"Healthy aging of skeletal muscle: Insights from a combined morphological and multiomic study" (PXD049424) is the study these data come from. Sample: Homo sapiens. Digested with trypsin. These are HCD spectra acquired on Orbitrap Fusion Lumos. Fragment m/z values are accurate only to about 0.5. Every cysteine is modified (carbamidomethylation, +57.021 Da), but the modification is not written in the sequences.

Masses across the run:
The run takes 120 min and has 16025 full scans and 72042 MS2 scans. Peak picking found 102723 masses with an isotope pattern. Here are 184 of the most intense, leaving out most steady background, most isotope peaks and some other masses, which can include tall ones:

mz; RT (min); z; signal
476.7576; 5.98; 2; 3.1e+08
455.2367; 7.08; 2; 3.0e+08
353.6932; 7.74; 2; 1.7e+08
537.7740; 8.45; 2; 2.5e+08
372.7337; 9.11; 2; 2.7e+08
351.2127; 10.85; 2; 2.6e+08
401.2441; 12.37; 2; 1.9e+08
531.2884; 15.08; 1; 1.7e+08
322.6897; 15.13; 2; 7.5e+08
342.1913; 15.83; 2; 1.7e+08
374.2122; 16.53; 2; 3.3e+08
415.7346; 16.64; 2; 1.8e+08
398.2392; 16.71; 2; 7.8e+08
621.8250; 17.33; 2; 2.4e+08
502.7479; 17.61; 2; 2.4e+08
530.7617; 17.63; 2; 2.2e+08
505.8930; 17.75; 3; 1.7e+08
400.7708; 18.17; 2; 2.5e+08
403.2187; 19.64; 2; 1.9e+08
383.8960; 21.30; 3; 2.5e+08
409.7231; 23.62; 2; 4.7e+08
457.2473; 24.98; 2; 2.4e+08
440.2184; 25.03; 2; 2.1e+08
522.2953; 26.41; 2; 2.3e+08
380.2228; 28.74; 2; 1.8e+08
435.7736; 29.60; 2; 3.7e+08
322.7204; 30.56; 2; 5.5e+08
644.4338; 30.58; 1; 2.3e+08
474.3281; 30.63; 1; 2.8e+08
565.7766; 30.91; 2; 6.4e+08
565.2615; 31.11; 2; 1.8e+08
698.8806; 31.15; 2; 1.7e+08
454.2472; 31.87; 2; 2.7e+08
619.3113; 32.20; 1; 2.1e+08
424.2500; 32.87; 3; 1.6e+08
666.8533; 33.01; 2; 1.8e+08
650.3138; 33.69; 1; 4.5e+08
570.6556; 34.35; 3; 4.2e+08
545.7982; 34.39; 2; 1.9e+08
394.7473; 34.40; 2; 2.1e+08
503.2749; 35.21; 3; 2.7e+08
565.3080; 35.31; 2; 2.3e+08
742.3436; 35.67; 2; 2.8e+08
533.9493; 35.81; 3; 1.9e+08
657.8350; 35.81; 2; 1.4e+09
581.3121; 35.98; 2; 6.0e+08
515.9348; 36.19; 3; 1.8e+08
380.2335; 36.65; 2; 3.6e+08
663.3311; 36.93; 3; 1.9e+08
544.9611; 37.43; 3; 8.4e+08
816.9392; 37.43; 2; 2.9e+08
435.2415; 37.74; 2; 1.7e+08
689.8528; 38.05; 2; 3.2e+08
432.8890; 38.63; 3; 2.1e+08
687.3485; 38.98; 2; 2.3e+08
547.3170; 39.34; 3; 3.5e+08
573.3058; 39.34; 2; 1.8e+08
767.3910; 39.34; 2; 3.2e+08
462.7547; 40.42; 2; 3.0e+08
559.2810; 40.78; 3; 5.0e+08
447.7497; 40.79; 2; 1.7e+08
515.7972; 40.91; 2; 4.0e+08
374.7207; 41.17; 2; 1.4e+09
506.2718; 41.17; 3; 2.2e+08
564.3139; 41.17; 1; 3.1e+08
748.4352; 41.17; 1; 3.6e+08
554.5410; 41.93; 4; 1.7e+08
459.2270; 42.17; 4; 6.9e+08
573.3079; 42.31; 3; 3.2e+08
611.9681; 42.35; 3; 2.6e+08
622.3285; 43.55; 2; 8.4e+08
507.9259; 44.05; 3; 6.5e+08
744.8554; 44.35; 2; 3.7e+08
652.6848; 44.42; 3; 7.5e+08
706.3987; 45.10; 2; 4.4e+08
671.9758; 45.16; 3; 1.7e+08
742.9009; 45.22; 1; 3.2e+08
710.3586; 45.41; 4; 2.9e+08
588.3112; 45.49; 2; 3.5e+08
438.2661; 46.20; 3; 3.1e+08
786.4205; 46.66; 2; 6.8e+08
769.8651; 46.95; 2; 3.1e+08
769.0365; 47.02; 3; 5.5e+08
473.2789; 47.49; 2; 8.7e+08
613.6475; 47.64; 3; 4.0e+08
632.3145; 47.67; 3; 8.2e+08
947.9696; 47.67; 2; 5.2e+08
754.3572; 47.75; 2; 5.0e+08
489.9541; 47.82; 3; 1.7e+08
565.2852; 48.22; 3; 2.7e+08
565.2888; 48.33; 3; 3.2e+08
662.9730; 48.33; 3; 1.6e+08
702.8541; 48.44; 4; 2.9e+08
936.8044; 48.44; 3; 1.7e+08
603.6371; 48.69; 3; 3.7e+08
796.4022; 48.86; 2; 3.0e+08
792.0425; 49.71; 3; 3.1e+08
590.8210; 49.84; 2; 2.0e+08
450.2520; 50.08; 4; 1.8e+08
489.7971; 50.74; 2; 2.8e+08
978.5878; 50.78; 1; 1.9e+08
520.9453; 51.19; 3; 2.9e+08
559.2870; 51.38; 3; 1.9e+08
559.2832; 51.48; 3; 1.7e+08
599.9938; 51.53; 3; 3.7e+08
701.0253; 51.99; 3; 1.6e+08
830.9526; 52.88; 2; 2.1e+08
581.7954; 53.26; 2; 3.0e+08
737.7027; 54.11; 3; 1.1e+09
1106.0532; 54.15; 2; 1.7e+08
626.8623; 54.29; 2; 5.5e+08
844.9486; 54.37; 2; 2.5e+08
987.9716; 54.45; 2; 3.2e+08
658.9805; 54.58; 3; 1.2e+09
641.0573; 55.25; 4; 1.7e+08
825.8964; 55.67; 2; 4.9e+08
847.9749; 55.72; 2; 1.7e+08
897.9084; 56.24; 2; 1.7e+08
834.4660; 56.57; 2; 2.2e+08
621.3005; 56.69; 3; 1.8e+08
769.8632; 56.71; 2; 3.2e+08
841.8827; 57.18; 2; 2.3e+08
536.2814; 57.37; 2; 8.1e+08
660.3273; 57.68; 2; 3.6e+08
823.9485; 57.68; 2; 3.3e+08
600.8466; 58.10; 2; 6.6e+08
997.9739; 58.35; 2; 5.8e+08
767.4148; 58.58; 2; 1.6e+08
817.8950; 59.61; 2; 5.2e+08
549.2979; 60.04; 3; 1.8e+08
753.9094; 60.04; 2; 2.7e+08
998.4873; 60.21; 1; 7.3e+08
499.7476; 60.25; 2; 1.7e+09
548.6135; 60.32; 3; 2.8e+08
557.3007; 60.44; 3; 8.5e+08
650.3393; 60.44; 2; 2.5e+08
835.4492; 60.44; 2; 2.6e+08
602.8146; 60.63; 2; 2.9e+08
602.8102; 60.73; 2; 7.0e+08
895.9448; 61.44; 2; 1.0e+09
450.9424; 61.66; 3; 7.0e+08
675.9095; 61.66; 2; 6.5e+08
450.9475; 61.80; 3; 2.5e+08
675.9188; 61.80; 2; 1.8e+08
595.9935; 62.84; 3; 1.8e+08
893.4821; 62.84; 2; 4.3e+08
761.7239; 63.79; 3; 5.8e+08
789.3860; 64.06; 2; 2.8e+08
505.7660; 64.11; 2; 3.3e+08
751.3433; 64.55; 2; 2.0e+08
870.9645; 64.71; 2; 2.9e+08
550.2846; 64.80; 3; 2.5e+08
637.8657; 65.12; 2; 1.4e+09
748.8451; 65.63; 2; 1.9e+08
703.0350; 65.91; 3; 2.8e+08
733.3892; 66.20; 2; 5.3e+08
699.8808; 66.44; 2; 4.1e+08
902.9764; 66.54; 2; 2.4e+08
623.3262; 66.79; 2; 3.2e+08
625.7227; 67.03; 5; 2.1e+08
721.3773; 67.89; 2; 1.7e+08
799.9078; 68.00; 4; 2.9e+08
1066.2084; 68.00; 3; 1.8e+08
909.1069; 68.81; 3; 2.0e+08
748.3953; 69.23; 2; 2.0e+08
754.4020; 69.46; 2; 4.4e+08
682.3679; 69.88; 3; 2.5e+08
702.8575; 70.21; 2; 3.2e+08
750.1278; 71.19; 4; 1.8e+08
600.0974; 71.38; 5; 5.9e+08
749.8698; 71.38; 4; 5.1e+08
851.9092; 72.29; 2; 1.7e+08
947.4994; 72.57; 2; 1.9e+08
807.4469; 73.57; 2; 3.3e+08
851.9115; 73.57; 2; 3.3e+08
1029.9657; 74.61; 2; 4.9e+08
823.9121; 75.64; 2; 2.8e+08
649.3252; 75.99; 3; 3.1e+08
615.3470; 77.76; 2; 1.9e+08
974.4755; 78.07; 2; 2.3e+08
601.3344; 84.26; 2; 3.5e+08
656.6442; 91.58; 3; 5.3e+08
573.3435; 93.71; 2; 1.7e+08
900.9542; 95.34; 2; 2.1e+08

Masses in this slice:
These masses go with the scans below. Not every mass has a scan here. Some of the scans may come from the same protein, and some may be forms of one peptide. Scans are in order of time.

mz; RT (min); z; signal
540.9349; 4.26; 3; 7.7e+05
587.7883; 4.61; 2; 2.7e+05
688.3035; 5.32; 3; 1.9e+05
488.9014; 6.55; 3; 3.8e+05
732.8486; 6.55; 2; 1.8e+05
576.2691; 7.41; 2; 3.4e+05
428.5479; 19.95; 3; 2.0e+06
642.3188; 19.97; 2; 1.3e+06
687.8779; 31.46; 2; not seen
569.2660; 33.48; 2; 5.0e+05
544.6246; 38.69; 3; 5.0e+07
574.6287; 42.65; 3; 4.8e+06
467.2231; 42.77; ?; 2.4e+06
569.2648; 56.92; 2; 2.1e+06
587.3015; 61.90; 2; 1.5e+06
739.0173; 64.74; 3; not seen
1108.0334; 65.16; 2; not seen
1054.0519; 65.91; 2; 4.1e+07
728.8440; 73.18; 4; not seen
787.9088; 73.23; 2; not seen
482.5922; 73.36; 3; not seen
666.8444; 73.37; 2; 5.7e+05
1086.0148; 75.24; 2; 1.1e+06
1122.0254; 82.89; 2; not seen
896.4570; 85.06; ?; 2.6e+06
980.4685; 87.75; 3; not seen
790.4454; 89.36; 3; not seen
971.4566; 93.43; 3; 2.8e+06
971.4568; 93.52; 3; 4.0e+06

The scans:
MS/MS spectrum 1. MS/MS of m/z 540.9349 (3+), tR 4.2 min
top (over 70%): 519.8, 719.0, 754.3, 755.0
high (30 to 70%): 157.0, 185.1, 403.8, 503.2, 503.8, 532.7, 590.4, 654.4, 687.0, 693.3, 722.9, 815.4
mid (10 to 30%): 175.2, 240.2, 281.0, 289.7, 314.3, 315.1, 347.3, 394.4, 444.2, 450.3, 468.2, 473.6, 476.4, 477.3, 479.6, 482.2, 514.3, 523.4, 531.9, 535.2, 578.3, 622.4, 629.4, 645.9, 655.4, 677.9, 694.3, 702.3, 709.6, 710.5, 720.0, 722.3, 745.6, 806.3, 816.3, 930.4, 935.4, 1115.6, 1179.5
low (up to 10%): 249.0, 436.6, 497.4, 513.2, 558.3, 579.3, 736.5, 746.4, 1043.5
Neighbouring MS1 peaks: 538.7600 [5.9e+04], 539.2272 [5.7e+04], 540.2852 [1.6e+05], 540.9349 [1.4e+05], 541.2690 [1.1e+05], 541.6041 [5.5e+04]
Interpreted peaks:
mz,ion
175.2,y(1) +R
450.3,y(3) +M[Oxidation]K
578.3,y(4) +Q
289.7,y(4)^2
693.3,y(5) +D
347.3,y(5)^2
806.3,y(6) +I
403.8,y(6)^2
935.4,y(7) +E
468.2,y(7)^2
532.7,y(8)^2 +E
1179.5,y(9) +D
590.4,y(9)^2
654.4,y(10)^2 +K
436.6,y(10)^3
719.0,y(11)^2 +E
754.3,y(12)^2 +A
503.2,y(12)^3
185.1,b(2) +IA
314.3,b(3) +E
815.4,b(7)
1043.5,b(9) +ID
513.2,b(9)-H2O^2
157.0,a(2) or y(1)-H2O
535.2,p-H2O^3
579.3,y(4) iso1
694.3,y(5) iso1
816.3,b(7) iso1
Peptide candidates:
* IAEKDEEIDQM[Oxidation]KR, very strong

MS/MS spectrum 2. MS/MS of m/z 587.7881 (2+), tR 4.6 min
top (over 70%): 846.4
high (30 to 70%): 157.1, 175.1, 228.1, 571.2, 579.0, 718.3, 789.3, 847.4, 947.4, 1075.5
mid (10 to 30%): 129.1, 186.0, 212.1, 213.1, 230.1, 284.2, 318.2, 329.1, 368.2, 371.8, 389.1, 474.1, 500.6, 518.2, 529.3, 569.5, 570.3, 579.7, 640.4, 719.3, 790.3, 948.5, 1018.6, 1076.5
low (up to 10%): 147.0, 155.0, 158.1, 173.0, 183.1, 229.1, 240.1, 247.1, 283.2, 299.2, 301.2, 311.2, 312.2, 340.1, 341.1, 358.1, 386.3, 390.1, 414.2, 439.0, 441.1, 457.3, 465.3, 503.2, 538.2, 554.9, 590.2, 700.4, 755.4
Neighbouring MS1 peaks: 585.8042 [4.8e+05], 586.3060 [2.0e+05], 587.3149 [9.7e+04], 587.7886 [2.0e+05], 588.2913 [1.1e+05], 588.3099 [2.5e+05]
Interpreted peaks:
mz,ion
147.0,y(1) +K
318.2,y(4) +GGG
389.1,y(5) +A
518.2,y(6) +E
718.3,y(8) +EA
789.3,y(9) +A
846.4,y(10) +G
947.4,y(11) +T
1018.6,y(12) +A
1075.5,y(13) +G
538.2,y(13)^2
157.1,b(2) +VG
228.1,b(3) +A
329.1,b(4) +T
457.3,b(6) +GA
465.3,y(11)-H2O^2
529.3,y(13)-H2O^2
311.2,b(4)-H2O
368.2,b(5)-H2O
358.1,a(5)
129.1,a(2) or y(1)-H2O
301.2,a(4) or y(4)-NH3
386.3,b(5) or y(9)-H2O^2
579.0,p-H2O^2
390.1,y(5) iso1
719.3,y(8) iso1
790.3,y(9) iso1
847.4,y(10) iso1
948.5,y(11) iso1
1076.5,y(13) iso1
Peptide candidates:
* VGATGAEAEAGGGK, very strong

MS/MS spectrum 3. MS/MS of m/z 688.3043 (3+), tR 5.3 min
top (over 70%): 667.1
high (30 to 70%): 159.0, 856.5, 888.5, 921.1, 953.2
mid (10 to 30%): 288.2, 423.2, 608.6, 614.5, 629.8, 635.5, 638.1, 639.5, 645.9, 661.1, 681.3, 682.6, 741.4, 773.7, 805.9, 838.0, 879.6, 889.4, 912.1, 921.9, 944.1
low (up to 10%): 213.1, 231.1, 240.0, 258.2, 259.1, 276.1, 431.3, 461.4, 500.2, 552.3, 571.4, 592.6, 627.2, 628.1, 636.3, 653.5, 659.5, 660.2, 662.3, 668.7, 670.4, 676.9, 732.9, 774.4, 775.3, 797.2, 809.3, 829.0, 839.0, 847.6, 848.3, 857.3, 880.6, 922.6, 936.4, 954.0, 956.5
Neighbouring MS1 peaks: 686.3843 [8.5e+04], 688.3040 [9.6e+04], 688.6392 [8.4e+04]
Interpreted peaks:
mz,ion
276.1,y(2) +EK
423.2,y(3) +F
552.3,y(4) +E
681.3,y(5) +E
809.3,y(6) +K
956.5,y(7) +M[Oxidation]
571.4,y(9)^2 +AN
773.7,y(12)^2 +KEM[Oxidation]
838.0,y(13)^2 +E
888.5,y(14)^2 +T
953.2,y(15)^2 +E
159.0,b(2) +SA
288.2,b(3) +E
775.3,b(7)
258.2,y(2)-H2O
829.0,y(13)-H2O^2
879.6,y(14)-H2O^2
944.1,y(15)-H2O^2
500.2,b(5)-H2O
628.1,b(11)^2 or b(6)-H2O
682.6,p-H2O^3
Peptide candidates:
* SAETEKEM[Oxidation]ANM[Oxidation]KEEFEK, very strong

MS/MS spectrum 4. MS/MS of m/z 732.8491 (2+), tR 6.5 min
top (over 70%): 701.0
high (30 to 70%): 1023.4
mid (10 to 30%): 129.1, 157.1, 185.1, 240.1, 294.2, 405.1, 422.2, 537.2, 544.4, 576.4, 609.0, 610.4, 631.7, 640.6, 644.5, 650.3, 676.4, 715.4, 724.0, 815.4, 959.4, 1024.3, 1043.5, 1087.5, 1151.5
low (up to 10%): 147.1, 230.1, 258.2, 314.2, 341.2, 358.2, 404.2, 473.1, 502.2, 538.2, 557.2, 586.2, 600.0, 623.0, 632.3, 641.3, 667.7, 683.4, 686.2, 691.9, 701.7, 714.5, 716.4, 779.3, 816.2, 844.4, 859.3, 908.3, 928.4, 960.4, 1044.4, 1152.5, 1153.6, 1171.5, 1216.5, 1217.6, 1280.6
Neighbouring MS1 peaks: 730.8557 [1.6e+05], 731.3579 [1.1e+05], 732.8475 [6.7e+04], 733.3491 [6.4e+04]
Against scan 1, this peptide measures about 156.10 Da lighter. Recurring here: scan 1's b(2), b(3), b(7) and b(9). Shifted by that mass: that scan's y(3) to 294.2 (y(2) here), y(4) to 422.2 (y(3) here), y(5) to 537.2 (y(4) here), y(6) to 650.3 (y(5) here), y(7) to 779.3 (y(6) here).
Interpreted peaks:
mz,ion
147.1,y(1) +K
294.2,y(2) +M[Oxidation]
422.2,y(3) +Q
537.2,y(4) +D
650.3,y(5) +I
779.3,y(6) +E
908.3,y(7) +E
1023.4,y(8) +D
1151.5,y(9) +K
576.4,y(9)^2
1280.6,y(10) +E
676.4,y(11)^2 +A
185.1,b(2) +IA
314.2,b(3) +E
557.2,b(5) +KD
686.2,b(6) +E
815.4,b(7) +E
928.4,b(8) +I
1043.5,b(9) +D
1171.5,b(10) +Q
129.1,y(1)-H2O
404.2,y(3)-H2O
405.1,y(3)-NH3
632.3,y(5)-H2O
157.1,a(2)
724.0,p-H2O^2
538.2,y(4) iso1
1024.3,y(8) iso1
1044.4,b(9) iso1
1152.5,y(9) iso1
Peptide candidates:
* IAEKDEEIDQM[Oxidation]K, very strong

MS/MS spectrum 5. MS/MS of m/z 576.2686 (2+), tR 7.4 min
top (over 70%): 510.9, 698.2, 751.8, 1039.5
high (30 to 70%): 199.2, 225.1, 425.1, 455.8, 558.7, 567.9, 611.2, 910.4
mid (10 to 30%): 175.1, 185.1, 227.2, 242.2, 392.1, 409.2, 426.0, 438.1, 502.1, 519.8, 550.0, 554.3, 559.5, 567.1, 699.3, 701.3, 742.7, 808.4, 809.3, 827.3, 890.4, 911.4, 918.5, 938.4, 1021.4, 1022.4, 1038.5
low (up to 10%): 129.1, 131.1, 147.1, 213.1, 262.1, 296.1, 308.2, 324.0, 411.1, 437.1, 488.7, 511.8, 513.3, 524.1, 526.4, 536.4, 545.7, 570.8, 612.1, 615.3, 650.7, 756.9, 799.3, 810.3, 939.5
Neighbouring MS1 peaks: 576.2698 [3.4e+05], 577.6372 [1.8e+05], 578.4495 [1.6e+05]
Interpreted peaks:
mz,ion
175.1,y(1) +R
262.1,y(2) +S
425.1,y(3) +Y
554.3,y(4) +E
611.2,y(5) +G
698.2,y(6) +S
827.3,y(7) +E
910.4,y(8) +T[Dehydrated]
455.8,y(8)^2
1038.5,y(9) +Q
519.8,y(9)^2
242.2,b(2) +LQ
890.4,b(8)
1021.4,y(9)-NH3
225.1,b(2)-NH3
308.2,b(3)-NH3
437.1,b(4)-NH3
524.1,b(5)-NH3
513.3,a(5)
567.1,p-H2O^2
426.0,y(3) iso1
612.1,y(5) iso1
699.3,y(6) iso1
911.4,y(8) iso1
1022.4,y(9)-NH3 iso1
Peptide candidates:
* LQT[Dehydrated]ESGEYSR, strong

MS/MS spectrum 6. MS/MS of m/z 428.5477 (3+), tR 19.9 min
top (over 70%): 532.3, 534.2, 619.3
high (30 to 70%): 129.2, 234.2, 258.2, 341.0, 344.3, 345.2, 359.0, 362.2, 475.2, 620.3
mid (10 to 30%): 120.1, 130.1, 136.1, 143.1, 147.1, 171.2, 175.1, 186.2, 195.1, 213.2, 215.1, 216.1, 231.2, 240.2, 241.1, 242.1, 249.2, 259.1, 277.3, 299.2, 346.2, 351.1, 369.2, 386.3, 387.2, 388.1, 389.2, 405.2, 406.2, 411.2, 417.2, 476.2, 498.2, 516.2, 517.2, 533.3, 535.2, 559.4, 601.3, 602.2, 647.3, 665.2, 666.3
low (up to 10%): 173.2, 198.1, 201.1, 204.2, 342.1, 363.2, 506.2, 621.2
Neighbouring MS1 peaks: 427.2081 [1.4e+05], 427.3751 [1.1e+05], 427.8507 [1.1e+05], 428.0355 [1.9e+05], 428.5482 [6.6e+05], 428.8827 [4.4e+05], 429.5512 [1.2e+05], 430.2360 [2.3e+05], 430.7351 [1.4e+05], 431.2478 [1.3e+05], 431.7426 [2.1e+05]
Interpreted peaks:
mz,ion
147.1,y(1) +K
234.2,y(2) +S
362.2,y(3) +Q
475.2,y(4) +L
532.3,y(5) +G
619.3,y(6) +S
258.2,b(2) +KE
534.2,b(4) +FE
665.2,b(5) +M
129.2,y(1)-H2O
216.1,y(2)-H2O
345.2,y(3)-NH3
240.2,b(2)-H2O
387.2,b(3)-H2O
516.2,b(4)-H2O
405.2,b(3) or b(7)^2
120.1,imm F
363.2,y(3) iso1
476.2,y(4) iso1
533.3,y(5) iso1
535.2,b(4) iso1
620.3,y(6) iso1
666.3,b(5) iso1
Peptide candidates:
* KEFEMSGLQSK, very strong

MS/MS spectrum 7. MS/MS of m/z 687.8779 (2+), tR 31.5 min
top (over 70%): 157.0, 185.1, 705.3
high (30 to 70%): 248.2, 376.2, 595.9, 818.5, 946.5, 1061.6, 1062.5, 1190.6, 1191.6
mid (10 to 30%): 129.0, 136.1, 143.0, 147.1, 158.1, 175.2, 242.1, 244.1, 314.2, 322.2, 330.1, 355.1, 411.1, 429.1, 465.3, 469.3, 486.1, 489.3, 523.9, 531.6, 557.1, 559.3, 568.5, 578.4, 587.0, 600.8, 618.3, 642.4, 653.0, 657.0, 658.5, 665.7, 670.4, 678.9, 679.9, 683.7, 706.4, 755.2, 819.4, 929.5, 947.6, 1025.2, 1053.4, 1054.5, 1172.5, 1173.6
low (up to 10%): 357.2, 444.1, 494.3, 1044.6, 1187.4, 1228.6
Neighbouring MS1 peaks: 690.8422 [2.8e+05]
Interpreted peaks:
mz,ion
147.1,y(1) +K
248.2,y(2) +T
376.2,y(3) +K
489.3,y(4) +I
618.3,y(5) +E
705.3,y(6) +S
818.5,y(7) +L
946.5,y(8) +Q
1061.6,y(9) +D
1190.6,y(10) +E
595.9,y(10)^2
185.1,b(2) +AL
314.2,b(3) +E
429.1,b(4) +D
557.1,b(5) +Q
670.4,b(6) +L
1228.6,b(11)
129.0,y(1)-H2O
929.5,y(8)-NH3
1044.6,y(9)-NH3
411.1,b(4)-H2O
157.0,a(2)
678.9,p-H2O^2
706.4,y(6) iso1
819.4,y(7) iso1
947.6,y(8) iso1
1062.5,y(9) iso1
1191.6,y(10) iso1
Peptide candidates:
* ALEDQLSEIKTK, very strong

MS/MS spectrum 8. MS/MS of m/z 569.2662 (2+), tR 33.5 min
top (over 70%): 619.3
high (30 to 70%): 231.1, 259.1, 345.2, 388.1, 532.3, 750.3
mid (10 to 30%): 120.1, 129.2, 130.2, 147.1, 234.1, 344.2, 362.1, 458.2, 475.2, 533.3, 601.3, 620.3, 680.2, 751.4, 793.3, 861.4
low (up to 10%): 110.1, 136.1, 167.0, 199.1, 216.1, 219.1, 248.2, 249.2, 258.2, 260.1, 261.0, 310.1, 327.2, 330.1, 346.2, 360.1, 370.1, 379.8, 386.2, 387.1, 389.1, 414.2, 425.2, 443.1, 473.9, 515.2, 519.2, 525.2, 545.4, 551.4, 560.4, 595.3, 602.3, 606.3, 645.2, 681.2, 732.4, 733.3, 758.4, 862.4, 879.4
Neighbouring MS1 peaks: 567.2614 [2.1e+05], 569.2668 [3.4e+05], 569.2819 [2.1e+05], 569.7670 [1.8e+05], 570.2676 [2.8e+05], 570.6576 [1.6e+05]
Against scan 6, the neutral mass is about 146.10 Da lighter. Shared peaks include that scan's y(1), y(2), y(3), y(4), y(5) and y(6). Shifted by that mass: that scan's b(4) to 388.1 (b(3) here), b(5) to 519.2 (b(4) here).
Interpreted peaks:
mz,ion
147.1,y(1) +K
234.1,y(2) +S
362.1,y(3) +Q
475.2,y(4) +L
532.3,y(5) +G
619.3,y(6) +S
750.3,y(7) +M
879.4,y(8) +E
259.1,b(2) +E[Dehydrated]F
388.1,b(3) +E
519.2,b(4) +M
606.3,b(5) +S
216.1,y(2)-H2O
344.2,y(3)-H2O
345.2,y(3)-NH3
458.2,y(4)-NH3
515.2,y(5)-NH3
601.3,y(6)-H2O
732.4,y(7)-H2O
861.4,y(8)-H2O
370.1,b(3)-H2O
645.2,b(6)-H2O
758.4,b(7)-H2O
231.1,a(2)
360.1,a(3)
560.4,p-H2O^2
120.1,imm F
389.1,b(3) iso1
533.3,y(5) iso1
620.3,y(6) iso1
751.4,y(7) iso1
Peptide candidates:
* E[Dehydrated]FEMSGLQSK, moderate
* EFE[Dehydrated]MSGLQSK, very weak
Too few site-determining ions to place the modification firmly.

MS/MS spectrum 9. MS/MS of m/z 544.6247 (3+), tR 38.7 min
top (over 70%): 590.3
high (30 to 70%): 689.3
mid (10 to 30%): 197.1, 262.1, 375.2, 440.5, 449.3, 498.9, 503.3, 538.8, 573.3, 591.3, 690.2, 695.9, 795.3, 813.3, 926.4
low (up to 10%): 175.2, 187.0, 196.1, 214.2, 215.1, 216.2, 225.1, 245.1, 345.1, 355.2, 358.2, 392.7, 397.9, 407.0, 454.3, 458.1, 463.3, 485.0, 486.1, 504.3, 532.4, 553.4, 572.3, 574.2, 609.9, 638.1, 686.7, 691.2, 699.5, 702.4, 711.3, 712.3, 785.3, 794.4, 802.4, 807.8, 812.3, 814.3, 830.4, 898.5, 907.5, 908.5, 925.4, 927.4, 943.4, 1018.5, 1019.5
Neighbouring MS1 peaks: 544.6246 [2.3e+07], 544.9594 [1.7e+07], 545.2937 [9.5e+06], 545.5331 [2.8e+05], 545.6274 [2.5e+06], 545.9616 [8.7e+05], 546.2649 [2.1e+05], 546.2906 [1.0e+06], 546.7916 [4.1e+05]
Interpreted peaks:
mz,ion
175.2,y(1) +R
262.1,y(2) +S
375.2,y(3) +L
503.3,y(4) +Q
590.3,y(5) +S
689.3,y(6) +V
802.4,y(7) +L
1018.5,y(9) +DT
695.9,y(12)^2 +DEK
486.1,b(4)
830.4,b(7) +KDT
943.4,b(8) +L
245.1,y(2)-NH3
572.3,y(5)-H2O
225.1,b(2)-NH3
711.3,b(6)-H2O
712.3,b(6)-NH3
812.3,b(7)-H2O
813.3,b(7)-NH3
925.4,b(8)-H2O
926.4,b(8)-NH3
538.8,p-H2O^3
504.3,y(4) iso1
591.3,y(5) iso1
690.2,y(6) iso1
814.3,b(7)-NH3 iso1
927.4,b(8)-NH3 iso1
Peptide candidates:
* QLDEKDTLVSQLSR, very strong

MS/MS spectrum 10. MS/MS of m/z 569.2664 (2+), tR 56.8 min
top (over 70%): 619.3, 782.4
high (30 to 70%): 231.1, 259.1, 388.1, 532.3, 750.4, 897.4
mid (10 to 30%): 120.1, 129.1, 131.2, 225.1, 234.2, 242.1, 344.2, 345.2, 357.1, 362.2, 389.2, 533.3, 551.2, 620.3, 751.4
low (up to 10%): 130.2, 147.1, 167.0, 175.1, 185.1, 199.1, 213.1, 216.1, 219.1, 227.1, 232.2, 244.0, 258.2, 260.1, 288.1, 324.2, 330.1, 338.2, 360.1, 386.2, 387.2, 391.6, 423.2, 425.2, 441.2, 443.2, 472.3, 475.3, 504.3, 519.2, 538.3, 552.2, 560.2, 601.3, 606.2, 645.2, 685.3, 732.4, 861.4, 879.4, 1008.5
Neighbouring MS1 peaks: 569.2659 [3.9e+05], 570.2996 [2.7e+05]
Relative to scan 6, this peptide measures about 146.10 Da lighter. Shared peaks include scan 6's y(1), y(2), y(3), y(4), y(5) and y(6). Shifted by that mass: scan 6's b(4) to 388.1 (b(3) here), b(5) to 519.2 (b(4) here).
Interpreted peaks:
mz,ion
147.1,y(1) +K
234.2,y(2) +S
362.2,y(3) +Q
475.3,y(4) +L
532.3,y(5) +G
619.3,y(6) +S
750.4,y(7) +M
879.4,y(8) +E
259.1,b(2) +E[Dehydrated]F
388.1,b(3) +E
519.2,b(4) +M
606.2,b(5) +S
129.1,y(1)-H2O
216.1,y(2)-H2O
344.2,y(3)-H2O
345.2,y(3)-NH3
601.3,y(6)-H2O
732.4,y(7)-H2O
861.4,y(8)-H2O
1008.5,y(9)-H2O
242.1,b(2)-NH3
645.2,b(6)-H2O
231.1,a(2)
360.1,a(3)
560.2,p-H2O^2
120.1,imm F
389.2,b(3) iso1
533.3,y(5) iso1
620.3,y(6) iso1
751.4,y(7) iso1
Peptide candidates:
* E[Dehydrated]FEMSGLQSK, moderate
* EFE[Dehydrated]MSGLQSK, very weak
Too few site-determining ions to place the modification firmly.

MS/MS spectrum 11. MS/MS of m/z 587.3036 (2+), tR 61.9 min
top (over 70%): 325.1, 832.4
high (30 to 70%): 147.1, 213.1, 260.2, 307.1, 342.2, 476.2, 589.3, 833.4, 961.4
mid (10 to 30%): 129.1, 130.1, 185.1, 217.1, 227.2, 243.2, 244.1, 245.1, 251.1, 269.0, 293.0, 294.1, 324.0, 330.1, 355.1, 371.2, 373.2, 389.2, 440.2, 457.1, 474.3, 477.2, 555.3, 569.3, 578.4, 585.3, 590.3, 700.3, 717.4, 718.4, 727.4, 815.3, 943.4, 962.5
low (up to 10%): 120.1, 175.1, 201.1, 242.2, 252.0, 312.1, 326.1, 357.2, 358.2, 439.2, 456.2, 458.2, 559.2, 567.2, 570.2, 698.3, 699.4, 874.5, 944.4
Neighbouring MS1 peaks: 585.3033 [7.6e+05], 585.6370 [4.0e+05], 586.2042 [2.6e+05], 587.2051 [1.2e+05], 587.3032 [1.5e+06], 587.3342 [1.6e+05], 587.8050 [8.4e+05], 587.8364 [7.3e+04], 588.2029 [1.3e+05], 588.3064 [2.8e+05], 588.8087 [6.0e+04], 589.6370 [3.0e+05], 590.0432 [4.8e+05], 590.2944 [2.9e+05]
Interpreted peaks:
mz,ion
147.1,y(1) +K
260.2,y(2) +I
389.2,y(3) +E
476.2,y(4) +S
589.3,y(5) +L
717.4,y(6) +Q
832.4,y(7) +D
961.4,y(8) +E
213.1,b(2) +[Formyl]-AL
342.2,b(3) +E
457.1,b(4) +D
585.3,b(5) +Q
698.3,b(6) +L
129.1,y(1)-H2O
242.2,y(2)-H2O
243.2,y(2)-NH3
371.2,y(3)-H2O
943.4,y(8)-H2O
439.2,b(4)-H2O
567.2,b(5)-H2O
185.1,a(2)
578.4,p-H2O^2
477.2,y(4) iso1
590.3,y(5) iso1
718.4,y(6) iso1
833.4,y(7) iso1
962.5,y(8) iso1
Peptide candidates:
* [Formyl]-ALEDQLSEIK, moderate

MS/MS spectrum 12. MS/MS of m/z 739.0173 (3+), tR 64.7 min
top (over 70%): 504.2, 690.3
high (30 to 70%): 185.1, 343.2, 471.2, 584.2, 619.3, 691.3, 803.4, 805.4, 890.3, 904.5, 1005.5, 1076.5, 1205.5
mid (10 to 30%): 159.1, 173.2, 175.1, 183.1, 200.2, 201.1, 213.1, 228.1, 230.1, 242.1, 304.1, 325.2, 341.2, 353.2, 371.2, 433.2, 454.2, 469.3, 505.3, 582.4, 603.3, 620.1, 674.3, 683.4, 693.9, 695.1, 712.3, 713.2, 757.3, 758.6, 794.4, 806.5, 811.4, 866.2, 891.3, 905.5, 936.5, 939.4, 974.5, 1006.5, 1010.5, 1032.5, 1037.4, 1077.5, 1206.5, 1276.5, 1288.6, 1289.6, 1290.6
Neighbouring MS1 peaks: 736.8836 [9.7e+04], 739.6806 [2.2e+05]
Interpreted peaks:
mz,ion
175.1,y(1) +R
304.1,y(2) +E
433.2,y(3) +E
504.2,y(4) +A
619.3,y(5) +D
690.3,y(6) +A
803.4,y(7) +L
890.3,y(8) +S
1005.5,y(9) +D
1076.5,y(10) +A
1205.5,y(11) +E
603.3,y(11)^2
1276.5,y(12) +A
230.1,b(2) +ND
343.2,b(3) +L
471.2,b(4) +Q
584.2,b(5) +L
712.3,b(6) +Q
811.4,b(7) +V
939.4,b(8) +Q
1010.5,b(9) +A
693.9,y(13)-H2O^2
213.1,b(2)-NH3
325.2,b(3)-H2O
454.2,b(4)-NH3
794.4,b(7)-NH3
505.3,y(4) iso1
620.1,y(5) iso1
691.3,y(6) iso1
713.2,b(6) iso1
891.3,y(8) iso1
1006.5,y(9) iso1
1077.5,y(10) iso1
1206.5,y(11) iso1
Peptide candidates:
* NDLQLQVQAEADSLADAEER, strong

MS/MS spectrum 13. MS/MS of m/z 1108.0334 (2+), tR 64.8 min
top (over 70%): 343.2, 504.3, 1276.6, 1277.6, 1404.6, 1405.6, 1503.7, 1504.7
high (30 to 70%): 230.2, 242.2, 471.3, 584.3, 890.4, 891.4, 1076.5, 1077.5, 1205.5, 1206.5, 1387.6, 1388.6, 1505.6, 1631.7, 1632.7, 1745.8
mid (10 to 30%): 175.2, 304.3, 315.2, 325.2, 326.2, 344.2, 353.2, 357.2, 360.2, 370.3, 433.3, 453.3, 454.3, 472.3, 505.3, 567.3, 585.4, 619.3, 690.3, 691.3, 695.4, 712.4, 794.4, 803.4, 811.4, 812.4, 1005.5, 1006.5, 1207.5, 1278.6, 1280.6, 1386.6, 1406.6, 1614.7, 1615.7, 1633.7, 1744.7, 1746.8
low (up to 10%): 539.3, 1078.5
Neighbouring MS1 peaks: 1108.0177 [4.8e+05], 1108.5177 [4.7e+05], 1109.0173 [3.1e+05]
The same neutral mass as scan 12, at another charge and at about the same time. The peaks in common include scan 12's y(5), y(6), y(7), y(8), y(9), y(10), y(11) and y(12).
Interpreted peaks:
mz,ion
175.2,y(1) +R
304.3,y(2) +E
433.3,y(3) +E
504.3,y(4) +A
619.3,y(5) +D
690.3,y(6) +A
803.4,y(7) +L
890.4,y(8) +S
1005.5,y(9) +D
1076.5,y(10) +A
1205.5,y(11) +E
1276.6,y(12) +A
1404.6,y(13) +Q
1503.7,y(14) +V
1631.7,y(15) +Q
1744.7,y(16) +L
230.2,b(2) +ND
343.2,b(3) +L
471.3,b(4) +Q
584.3,b(5) +L
712.4,b(6) +Q
811.4,b(7) +V
1386.6,y(13)-H2O
1387.6,y(13)-NH3
1614.7,y(15)-NH3
325.2,b(3)-H2O
326.2,b(3)-NH3
453.3,b(4)-H2O
454.3,b(4)-NH3
567.3,b(5)-NH3
695.4,b(6)-NH3
794.4,b(7)-NH3
315.2,a(3)
472.3,b(4) iso1
505.3,y(4) iso1
585.4,b(5) iso1
691.3,y(6) iso1
812.4,b(7) iso1
891.4,y(8) iso1
1006.5,y(9) iso1
1077.5,y(10) iso1
1206.5,y(11) iso1
1277.6,y(12) iso1
1388.6,y(13)-NH3 iso1
1405.6,y(13) iso1
1615.7,y(15)-NH3 iso1
Peptide candidates:
* NDLQLQVQAEADSLADAEER, very strong

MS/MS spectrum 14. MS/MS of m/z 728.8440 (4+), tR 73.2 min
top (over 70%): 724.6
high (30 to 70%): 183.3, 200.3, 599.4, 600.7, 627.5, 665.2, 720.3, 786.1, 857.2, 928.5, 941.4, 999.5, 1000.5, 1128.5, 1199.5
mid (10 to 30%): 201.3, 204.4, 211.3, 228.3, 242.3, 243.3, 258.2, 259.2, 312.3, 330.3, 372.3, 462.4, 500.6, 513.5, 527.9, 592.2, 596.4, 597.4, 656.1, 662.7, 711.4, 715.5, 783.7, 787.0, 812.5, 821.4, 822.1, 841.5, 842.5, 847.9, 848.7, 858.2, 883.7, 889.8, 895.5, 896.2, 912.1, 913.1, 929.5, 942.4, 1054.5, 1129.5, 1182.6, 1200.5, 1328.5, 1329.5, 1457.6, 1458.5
Interpreted peaks:
mz,ion
204.4,y(2) +GK
462.4,y(4) +EE
599.4,y(5) +H
841.5,y(7) +LE
928.5,y(8) +S
999.5,y(9) +A
500.6,y(9)^2
1128.5,y(10) +E
1199.5,y(11) +A
1328.5,y(12) +E
1457.6,y(13) +E
786.1,y(14)^2 +L
821.4,y(15)^2 +A
857.2,y(16)^2 +A
896.2,y(24)^3
228.3,b(2) +QV
372.3,b(6)^2
711.4,y(6)-NH3
912.1,y(17)-H2O^2
941.4,b(8)-H2O
1054.5,b(9)-H2O
200.3,a(2)
715.5,a(6)
600.7,y(11)^2 or b(10)^2
812.5,b(7)-H2O or y(15)-H2O^2
1182.6,b(10)-H2O or y(11)-NH3
724.6,p-H2O^4
842.5,y(7) iso1
929.5,y(8) iso1
942.4,b(8)-H2O iso1
1000.5,y(9) iso1
1129.5,y(10) iso1
1329.5,y(12) iso1
1458.5,y(13) iso1
Peptide candidates:
* QVEQ[Deamidated]EKSELQAALEEAEASLEHEEGK, weak
* QVEQEKSELQ[Deamidated]AALEEAEASLEHEEGK, very weak
* Q[Deamidated]VEQEKSELQAALEEAEASLEHEEGK, very weak
Too few site-determining ions to place the modification firmly.

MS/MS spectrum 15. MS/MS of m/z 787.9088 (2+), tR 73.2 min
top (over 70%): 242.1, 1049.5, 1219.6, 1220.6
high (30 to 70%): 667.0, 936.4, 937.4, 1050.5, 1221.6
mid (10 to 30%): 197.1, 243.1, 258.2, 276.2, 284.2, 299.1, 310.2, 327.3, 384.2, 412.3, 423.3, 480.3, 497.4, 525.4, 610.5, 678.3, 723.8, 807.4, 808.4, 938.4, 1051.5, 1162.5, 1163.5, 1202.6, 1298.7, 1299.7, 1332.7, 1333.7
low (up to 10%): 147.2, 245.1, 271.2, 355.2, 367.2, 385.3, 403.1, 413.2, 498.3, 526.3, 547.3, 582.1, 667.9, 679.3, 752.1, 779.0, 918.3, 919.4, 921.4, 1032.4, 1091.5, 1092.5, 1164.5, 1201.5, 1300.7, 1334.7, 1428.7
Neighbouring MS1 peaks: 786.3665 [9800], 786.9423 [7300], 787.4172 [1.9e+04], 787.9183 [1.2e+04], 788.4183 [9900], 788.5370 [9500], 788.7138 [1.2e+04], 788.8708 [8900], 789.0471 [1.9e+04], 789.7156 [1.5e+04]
Interpreted peaks: no assignments
Peptide candidates: no peptide assigned

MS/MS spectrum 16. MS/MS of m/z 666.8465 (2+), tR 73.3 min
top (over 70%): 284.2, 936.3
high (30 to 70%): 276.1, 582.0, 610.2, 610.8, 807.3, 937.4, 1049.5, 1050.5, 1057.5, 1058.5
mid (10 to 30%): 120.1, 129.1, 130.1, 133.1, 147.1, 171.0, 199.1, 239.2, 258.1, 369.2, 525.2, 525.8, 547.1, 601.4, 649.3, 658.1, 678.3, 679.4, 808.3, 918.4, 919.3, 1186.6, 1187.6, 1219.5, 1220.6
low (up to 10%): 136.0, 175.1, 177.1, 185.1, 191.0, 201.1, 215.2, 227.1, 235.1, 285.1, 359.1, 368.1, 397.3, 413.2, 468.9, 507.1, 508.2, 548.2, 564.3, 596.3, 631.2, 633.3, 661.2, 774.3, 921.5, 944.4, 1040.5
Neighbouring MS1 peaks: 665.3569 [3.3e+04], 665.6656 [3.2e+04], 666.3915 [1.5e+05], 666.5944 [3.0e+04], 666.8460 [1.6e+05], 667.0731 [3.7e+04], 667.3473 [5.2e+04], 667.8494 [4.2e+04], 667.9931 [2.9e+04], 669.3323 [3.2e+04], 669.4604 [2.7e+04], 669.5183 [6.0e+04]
Interpreted peaks:
mz,ion
147.1,y(1) +K
276.1,y(2) +E
678.3,y(5) +MRD
807.3,y(6) +E
936.3,y(7) +E
468.9,y(7)^2
1049.5,y(8) +L
525.2,y(8)^2
582.0,y(9)^2 +L
1219.5,y(10) +G
610.2,y(10)^2
171.0,b(2) +LG
284.2,b(3) +L
397.3,b(4) +L
1057.5,b(9)
1186.6,b(10) +E
129.1,y(1)-H2O
258.1,y(2)-H2O
661.2,y(5)-NH3
918.4,y(7)-H2O
601.4,y(10)-H2O^2
508.2,b(5)-H2O
1040.5,b(9)-NH3
369.2,a(4)
658.1,p-H2O^2
679.4,y(5) iso1
808.3,y(6) iso1
937.4,y(7) iso1
1050.5,y(8) iso1
1058.5,b(9) iso1
1187.6,b(10) iso1
1220.6,y(10) iso1
Peptide candidates:
* LGLLEEMRDEK, very strong

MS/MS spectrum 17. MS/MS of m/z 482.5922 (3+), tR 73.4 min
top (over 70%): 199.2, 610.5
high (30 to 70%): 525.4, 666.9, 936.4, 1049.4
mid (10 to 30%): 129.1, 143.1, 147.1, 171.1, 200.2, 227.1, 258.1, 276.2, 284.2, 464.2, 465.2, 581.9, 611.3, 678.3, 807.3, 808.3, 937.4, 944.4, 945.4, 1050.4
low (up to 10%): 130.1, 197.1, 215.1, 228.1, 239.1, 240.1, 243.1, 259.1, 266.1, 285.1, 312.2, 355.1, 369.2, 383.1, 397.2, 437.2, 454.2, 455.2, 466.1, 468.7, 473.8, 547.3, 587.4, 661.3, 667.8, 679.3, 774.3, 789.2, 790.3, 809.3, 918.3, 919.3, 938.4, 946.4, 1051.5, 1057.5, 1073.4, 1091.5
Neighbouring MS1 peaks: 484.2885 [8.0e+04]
Compared with scan 16, the neutral mass is about 113.08 Da heavier. The peaks in common include scan 16's y(5), y(6), y(7), y(7)^2, y(8), y(8)^2, y(9)^2 and y(10)^2. Shifted by that mass: that scan's b(2) to 284.2 (b(3) here), b(3) to 397.2 (b(4) here).
Interpreted peaks:
mz,ion
147.1,y(1) +K
276.2,y(2) +E
547.3,y(4) +RD
678.3,y(5) +M
807.3,y(6) +E
936.4,y(7) +E
468.7,y(7)^2
1049.4,y(8) +L
525.4,y(8)^2
581.9,y(9)^2 +L
610.5,y(10)^2 +G
666.9,y(11)^2 +L
227.1,b(2) +LL
284.2,b(3) +G
397.2,b(4) +L
129.1,y(1)-H2O
258.1,y(2)-H2O
661.3,y(5)-NH3
790.3,y(6)-NH3
266.1,b(3)-H2O
199.2,a(2)
679.3,y(5) iso1
808.3,y(6) iso1
937.4,y(7) iso1
1050.4,y(8) iso1
Peptide candidates:
* LLGLLEEMRDEK, very strong

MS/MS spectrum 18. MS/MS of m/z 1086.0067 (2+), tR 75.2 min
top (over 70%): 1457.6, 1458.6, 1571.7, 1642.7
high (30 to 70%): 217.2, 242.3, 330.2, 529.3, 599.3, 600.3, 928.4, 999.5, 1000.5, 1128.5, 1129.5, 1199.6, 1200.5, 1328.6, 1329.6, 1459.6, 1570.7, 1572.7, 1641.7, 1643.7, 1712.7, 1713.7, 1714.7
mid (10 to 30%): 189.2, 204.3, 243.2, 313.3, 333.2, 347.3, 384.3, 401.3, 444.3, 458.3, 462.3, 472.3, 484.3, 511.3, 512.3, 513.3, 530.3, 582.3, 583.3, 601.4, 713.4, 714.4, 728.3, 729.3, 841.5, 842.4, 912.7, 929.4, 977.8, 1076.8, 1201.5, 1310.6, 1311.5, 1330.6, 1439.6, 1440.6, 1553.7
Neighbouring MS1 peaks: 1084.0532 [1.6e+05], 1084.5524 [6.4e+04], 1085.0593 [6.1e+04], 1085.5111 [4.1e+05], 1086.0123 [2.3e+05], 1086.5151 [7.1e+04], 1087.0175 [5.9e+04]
Interpreted peaks:
mz,ion
204.3,y(2) +GK
333.2,y(3) +E
462.3,y(4) +E
599.3,y(5) +H
728.3,y(6) +E
841.5,y(7) +L
928.4,y(8) +S
999.5,y(9) +A
1128.5,y(10) +E
1199.6,y(11) +A
1328.6,y(12) +E
1457.6,y(13) +E
1570.7,y(14) +L
1641.7,y(15) +A
1712.7,y(16) +A
217.2,b(2) +SE
330.2,b(3) +L
458.3,b(4) +Q
529.3,b(5) +A
713.4,b(7) +AL
842.4,b(8) +E
1329.6,b(13)
1571.7,b(15) +LE
1310.6,y(12)-H2O
1439.6,y(13)-H2O
1440.6,y(13)-NH3
511.3,b(5)-H2O
582.3,b(6)-H2O
189.2,a(2)
600.3,b(6) or y(11)^2
1311.5,y(12)-NH3 or b(13)-H2O
1553.7,y(14)-NH3 or b(15)-H2O
530.3,b(5) iso1
929.4,y(8) iso1
1000.5,y(9) iso1
1129.5,y(10) iso1
1200.5,y(11) iso1
1330.6,b(13) iso1
1572.7,b(15) iso1
Peptide candidates:
* SELQAALEEAEASLEHEEGK isolated at M+1, strong

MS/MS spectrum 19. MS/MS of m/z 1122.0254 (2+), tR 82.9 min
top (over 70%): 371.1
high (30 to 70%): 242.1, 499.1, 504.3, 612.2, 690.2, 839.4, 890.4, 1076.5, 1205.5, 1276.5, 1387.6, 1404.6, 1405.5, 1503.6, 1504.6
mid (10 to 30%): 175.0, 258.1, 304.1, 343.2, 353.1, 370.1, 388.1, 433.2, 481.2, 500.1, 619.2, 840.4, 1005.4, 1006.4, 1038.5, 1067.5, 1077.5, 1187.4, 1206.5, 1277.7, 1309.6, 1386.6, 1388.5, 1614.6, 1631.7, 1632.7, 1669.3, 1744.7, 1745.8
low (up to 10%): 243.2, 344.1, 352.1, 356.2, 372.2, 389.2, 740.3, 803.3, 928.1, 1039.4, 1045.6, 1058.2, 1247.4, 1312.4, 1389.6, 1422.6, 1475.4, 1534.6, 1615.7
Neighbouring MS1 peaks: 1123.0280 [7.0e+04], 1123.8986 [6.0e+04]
Compared with scan 13, this peptide measures about 27.98 Da heavier. The peaks in common include scan 13's y(9), y(10), y(11), y(12), y(13), y(14), y(15) and y(16). Moved by the same mass: scan 13's b(2) to 258.1, b(3) to 371.1, b(4) to 499.1, b(5) to 612.2, b(6) to 740.3.
Interpreted peaks:
mz,ion
175.0,y(1) +R
304.1,y(2) +E
433.2,y(3) +E
504.3,y(4) +A
619.2,y(5) +D
690.2,y(6) +A
803.3,y(7) +L
890.4,y(8) +S
1005.4,y(9) +D
1076.5,y(10) +A
1205.5,y(11) +E
1276.5,y(12) +A
1404.6,y(13) +Q
1503.6,y(14) +V
1631.7,y(15) +Q
1744.7,y(16) +L
258.1,b(2) +[Formyl]-ND
371.1,b(3) +L
499.1,b(4) +Q
612.2,b(5) +L
740.3,b(6) +Q
839.4,b(7) +V
1038.5,b(9) +QA
1187.4,y(11)-H2O
1386.6,y(13)-H2O
1387.6,y(13)-NH3
1614.6,y(15)-NH3
928.1,y(17)-H2O^2
353.1,b(3)-H2O
481.2,b(4)-H2O
1422.6,b(13)-H2O
343.2,a(3)
372.2,b(3) iso1
500.1,b(4) iso1
840.4,b(7) iso1
1006.4,y(9) iso1
1039.4,b(9) iso1
1077.5,y(10) iso1
1206.5,y(11) iso1
1277.7,y(12) iso1
1388.5,y(13)-NH3 iso1
1405.5,y(13) iso1
1504.6,y(14) iso1
1615.7,y(15)-NH3 iso1
1632.7,y(15) iso1
1745.8,y(16) iso1
Peptide candidates:
* [Formyl]-NDLQLQVQAEADSLADAEER, strong

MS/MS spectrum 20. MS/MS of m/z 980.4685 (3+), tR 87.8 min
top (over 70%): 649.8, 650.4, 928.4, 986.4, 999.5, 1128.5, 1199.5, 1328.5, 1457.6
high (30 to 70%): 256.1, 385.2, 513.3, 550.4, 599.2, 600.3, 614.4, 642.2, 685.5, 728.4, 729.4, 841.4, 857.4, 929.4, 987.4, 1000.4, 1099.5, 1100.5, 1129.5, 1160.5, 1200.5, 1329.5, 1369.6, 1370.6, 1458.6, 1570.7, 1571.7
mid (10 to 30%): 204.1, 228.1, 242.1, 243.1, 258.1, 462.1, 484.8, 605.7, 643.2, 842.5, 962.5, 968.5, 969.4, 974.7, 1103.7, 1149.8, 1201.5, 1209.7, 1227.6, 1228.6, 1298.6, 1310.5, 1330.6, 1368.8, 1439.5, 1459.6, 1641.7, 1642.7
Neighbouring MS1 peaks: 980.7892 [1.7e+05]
Interpreted peaks: no assignments
Peptide candidates: unknown

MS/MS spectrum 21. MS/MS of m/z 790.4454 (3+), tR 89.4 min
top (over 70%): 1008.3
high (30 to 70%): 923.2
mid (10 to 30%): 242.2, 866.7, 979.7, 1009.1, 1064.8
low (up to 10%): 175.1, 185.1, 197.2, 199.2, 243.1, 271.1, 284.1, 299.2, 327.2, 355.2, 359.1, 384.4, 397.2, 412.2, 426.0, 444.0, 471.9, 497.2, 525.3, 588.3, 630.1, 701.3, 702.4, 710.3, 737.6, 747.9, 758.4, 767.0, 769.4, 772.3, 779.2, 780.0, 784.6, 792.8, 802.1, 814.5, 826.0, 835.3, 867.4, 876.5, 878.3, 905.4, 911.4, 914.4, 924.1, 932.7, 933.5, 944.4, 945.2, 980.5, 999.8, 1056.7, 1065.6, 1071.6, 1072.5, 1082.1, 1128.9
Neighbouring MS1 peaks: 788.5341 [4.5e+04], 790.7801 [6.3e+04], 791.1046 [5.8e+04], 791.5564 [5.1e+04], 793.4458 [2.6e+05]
Interpreted peaks:
mz,ion
175.1,y(1) +R
701.3,y(6)
814.5,y(7) +L
1071.6,y(9) +EK
737.6,y(12)^2 +MRD
866.7,y(14)^2 +EE
923.2,y(15)^2 +L
979.7,y(16)^2 +L
1008.3,y(17)^2 +G
1064.8,y(18)^2 +L
710.3,y(18)^3
242.2,b(3) +AGL
355.2,b(4) +L
412.2,b(5) +G
525.3,b(6) +L
702.4,y(6) iso1
Peptide candidates:
* AGLLGLLEEMRDEKLAQLITR, weak
* AGLLGLLEEMRDEKLAQIITR, weak
These differ only by I and L, which have the same mass.

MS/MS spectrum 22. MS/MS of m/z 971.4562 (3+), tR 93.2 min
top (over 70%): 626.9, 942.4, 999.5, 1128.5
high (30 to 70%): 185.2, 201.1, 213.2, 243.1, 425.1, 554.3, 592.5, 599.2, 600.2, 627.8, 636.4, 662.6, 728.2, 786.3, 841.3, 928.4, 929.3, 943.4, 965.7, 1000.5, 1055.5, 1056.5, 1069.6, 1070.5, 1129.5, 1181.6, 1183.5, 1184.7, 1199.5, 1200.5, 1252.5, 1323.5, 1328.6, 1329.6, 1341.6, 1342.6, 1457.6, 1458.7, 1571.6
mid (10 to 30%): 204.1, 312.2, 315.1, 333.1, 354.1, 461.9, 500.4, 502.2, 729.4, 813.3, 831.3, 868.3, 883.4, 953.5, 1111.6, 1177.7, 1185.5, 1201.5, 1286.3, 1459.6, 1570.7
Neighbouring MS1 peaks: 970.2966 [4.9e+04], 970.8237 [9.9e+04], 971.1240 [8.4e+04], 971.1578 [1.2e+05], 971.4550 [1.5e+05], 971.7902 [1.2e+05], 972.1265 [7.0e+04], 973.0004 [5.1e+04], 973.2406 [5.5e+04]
Interpreted peaks:
mz,ion
204.1,y(2) +GK
333.1,y(3) +E
599.2,y(5) +HE
728.2,y(6) +E
841.3,y(7) +L
928.4,y(8) +S
999.5,y(9) +A
500.4,y(9)^2
1128.5,y(10) +E
1199.5,y(11) +A
1328.6,y(12) +E
1457.6,y(13) +E
1570.7,y(14) +L
786.3,y(14)^2
636.4,b(11)^2
315.1,y(3)-H2O
813.3,b(7)-NH3
942.4,b(8)-NH3
1055.5,b(9)-NH3
1183.5,b(10)-NH3
965.7,p-H2O^3
943.4,b(8)-NH3 iso1
1000.5,y(9) iso1
1056.5,b(9)-NH3 iso1
1129.5,y(10) iso1
1329.6,y(12) iso1
1458.7,y(13) iso1
Peptide candidates:
* QVEQ[Deamidated]EKSELQAALEEAEASLEHEEGK, moderate
* Q[Deamidated]VEQEKSELQAALEEAEASLEHEEGK, very weak
Too few site-determining ions to place the modification firmly.

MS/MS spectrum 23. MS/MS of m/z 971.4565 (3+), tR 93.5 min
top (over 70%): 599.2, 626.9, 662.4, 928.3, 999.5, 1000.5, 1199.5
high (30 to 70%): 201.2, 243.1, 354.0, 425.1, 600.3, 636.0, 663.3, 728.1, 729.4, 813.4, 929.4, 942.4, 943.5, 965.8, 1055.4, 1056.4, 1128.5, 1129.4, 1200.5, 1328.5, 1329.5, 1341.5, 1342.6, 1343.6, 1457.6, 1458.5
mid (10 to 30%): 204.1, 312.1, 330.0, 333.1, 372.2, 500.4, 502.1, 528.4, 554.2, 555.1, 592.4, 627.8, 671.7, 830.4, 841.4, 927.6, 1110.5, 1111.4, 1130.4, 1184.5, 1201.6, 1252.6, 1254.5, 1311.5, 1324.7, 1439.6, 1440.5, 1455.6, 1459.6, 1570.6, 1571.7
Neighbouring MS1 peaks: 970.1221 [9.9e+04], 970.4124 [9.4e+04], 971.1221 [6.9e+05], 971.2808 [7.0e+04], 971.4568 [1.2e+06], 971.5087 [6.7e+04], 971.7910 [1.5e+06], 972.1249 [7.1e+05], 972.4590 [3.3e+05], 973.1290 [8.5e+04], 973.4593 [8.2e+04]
Interpreted peaks:
mz,ion
204.1,y(2) +GK
333.1,y(3) +E
599.2,y(5) +HE
841.4,y(7) +LE
928.3,y(8) +S
999.5,y(9) +A
500.4,y(9)^2
1128.5,y(10) +E
1199.5,y(11) +A
1328.5,y(12) +E
1457.6,y(13) +E
1570.6,y(14) +L
372.2,b(6)^2
830.4,b(7) +S
1342.6,b(12)
671.7,b(12)^2
1455.6,b(13) +L
1110.5,y(10)-H2O
1111.4,y(10)-NH3
1311.5,y(12)-NH3
1439.6,y(13)-H2O
1440.5,y(13)-NH3
942.4,b(8)-NH3
1055.4,b(9)-NH3
1254.5,b(11)-NH3
1324.7,b(12)-H2O
728.1,y(6) or b(13)^2
600.3,y(5) iso1
929.4,y(8) iso1
943.5,b(8)-NH3 iso1
1129.4,y(10) iso1
1329.5,y(12) iso1
1343.6,b(12) iso1
1458.5,y(13) iso1
1571.7,y(14) iso1
Peptide candidates:
* QVEQ[Deamidated]EKSELQAALEEAEASLEHEEGK, moderate
* Q[Deamidated]VEQEKSELQAALEEAEASLEHEEGK, very weak
Too few site-determining ions to place the modification firmly.

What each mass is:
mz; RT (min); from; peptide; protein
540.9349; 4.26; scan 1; IAEKDEEIDQM[Oxidation]KR; MYH1
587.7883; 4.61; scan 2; VGATGAEAEAGGGK; MYH1
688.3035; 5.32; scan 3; SAETEKEM[Oxidation]ANM[Oxidation]KEEFEK; MYH1 (or a close relative)
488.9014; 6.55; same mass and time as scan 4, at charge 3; IAEKDEEIDQM[Oxidation]K; MYH1
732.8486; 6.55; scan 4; IAEKDEEIDQM[Oxidation]K; MYH1
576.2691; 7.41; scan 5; LQT[Dehydrated]ESGEYSR; MYH1
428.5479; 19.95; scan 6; KEFEMSGLQSK; MYH1
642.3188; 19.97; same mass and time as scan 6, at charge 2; KEFEMSGLQSK; MYH1
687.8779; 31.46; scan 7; ALEDQLSEIKTK; MYH1
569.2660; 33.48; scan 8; E[Dehydrated]FEMSGLQSK (site uncertain); MYH1
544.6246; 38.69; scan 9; QLDEKDTLVSQLSR; MYH1
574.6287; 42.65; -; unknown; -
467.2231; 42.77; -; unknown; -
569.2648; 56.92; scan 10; E[Dehydrated]FEMSGLQSK (site uncertain); MYH1
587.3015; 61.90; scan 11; [Formyl]-ALEDQLSEIK (uncertain); MYH1, if the peptide is right
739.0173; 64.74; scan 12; NDLQLQVQAEADSLADAEER; MYH1
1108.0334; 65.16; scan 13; NDLQLQVQAEADSLADAEER; MYH1
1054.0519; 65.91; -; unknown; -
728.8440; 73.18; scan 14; QVEQ[Deamidated]EKSELQAALEEAEASLEHEEGK (only a guess); MYH1, if the peptide is right
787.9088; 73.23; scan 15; unknown; -
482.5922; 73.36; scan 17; LLGLLEEMRDEK; MYH1 (or a close relative)
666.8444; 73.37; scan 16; LGLLEEMRDEK; MYH1 (or a close relative)
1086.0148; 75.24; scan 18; SELQAALEEAEASLEHEEGK isolated at M+1; MYH1
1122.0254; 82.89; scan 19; [Formyl]-NDLQLQVQAEADSLADAEER; MYH1
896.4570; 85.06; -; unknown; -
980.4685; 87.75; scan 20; unknown; -
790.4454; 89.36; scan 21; AGLLGLLEEMRDEKLAQLITR (I or L uncertain); MYH1 (or a close relative)
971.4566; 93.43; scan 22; QVEQ[Deamidated]EKSELQAALEEAEASLEHEEGK (site uncertain); MYH1
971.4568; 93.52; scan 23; QVEQ[Deamidated]EKSELQAALEEAEASLEHEEGK (site uncertain); MYH1

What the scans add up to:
- Scans 1, 2, 3, 4, 5, 6, 7, 8, 9, 10, 12, 13, 16, 17, 18, 19, 21, 22 and 23: 15 peptides of Myosin-1 (MYH1, P12882). These scans cover residues 625-638, 771-791, 846-862, 889-908, 1087-1097, 1255-1266, 1284-1307, 1536-1561 and 1580-1592 of its 1939 residues. 4 of the peptides could also come from a close relative. Scans 11 and 14 may belong here too.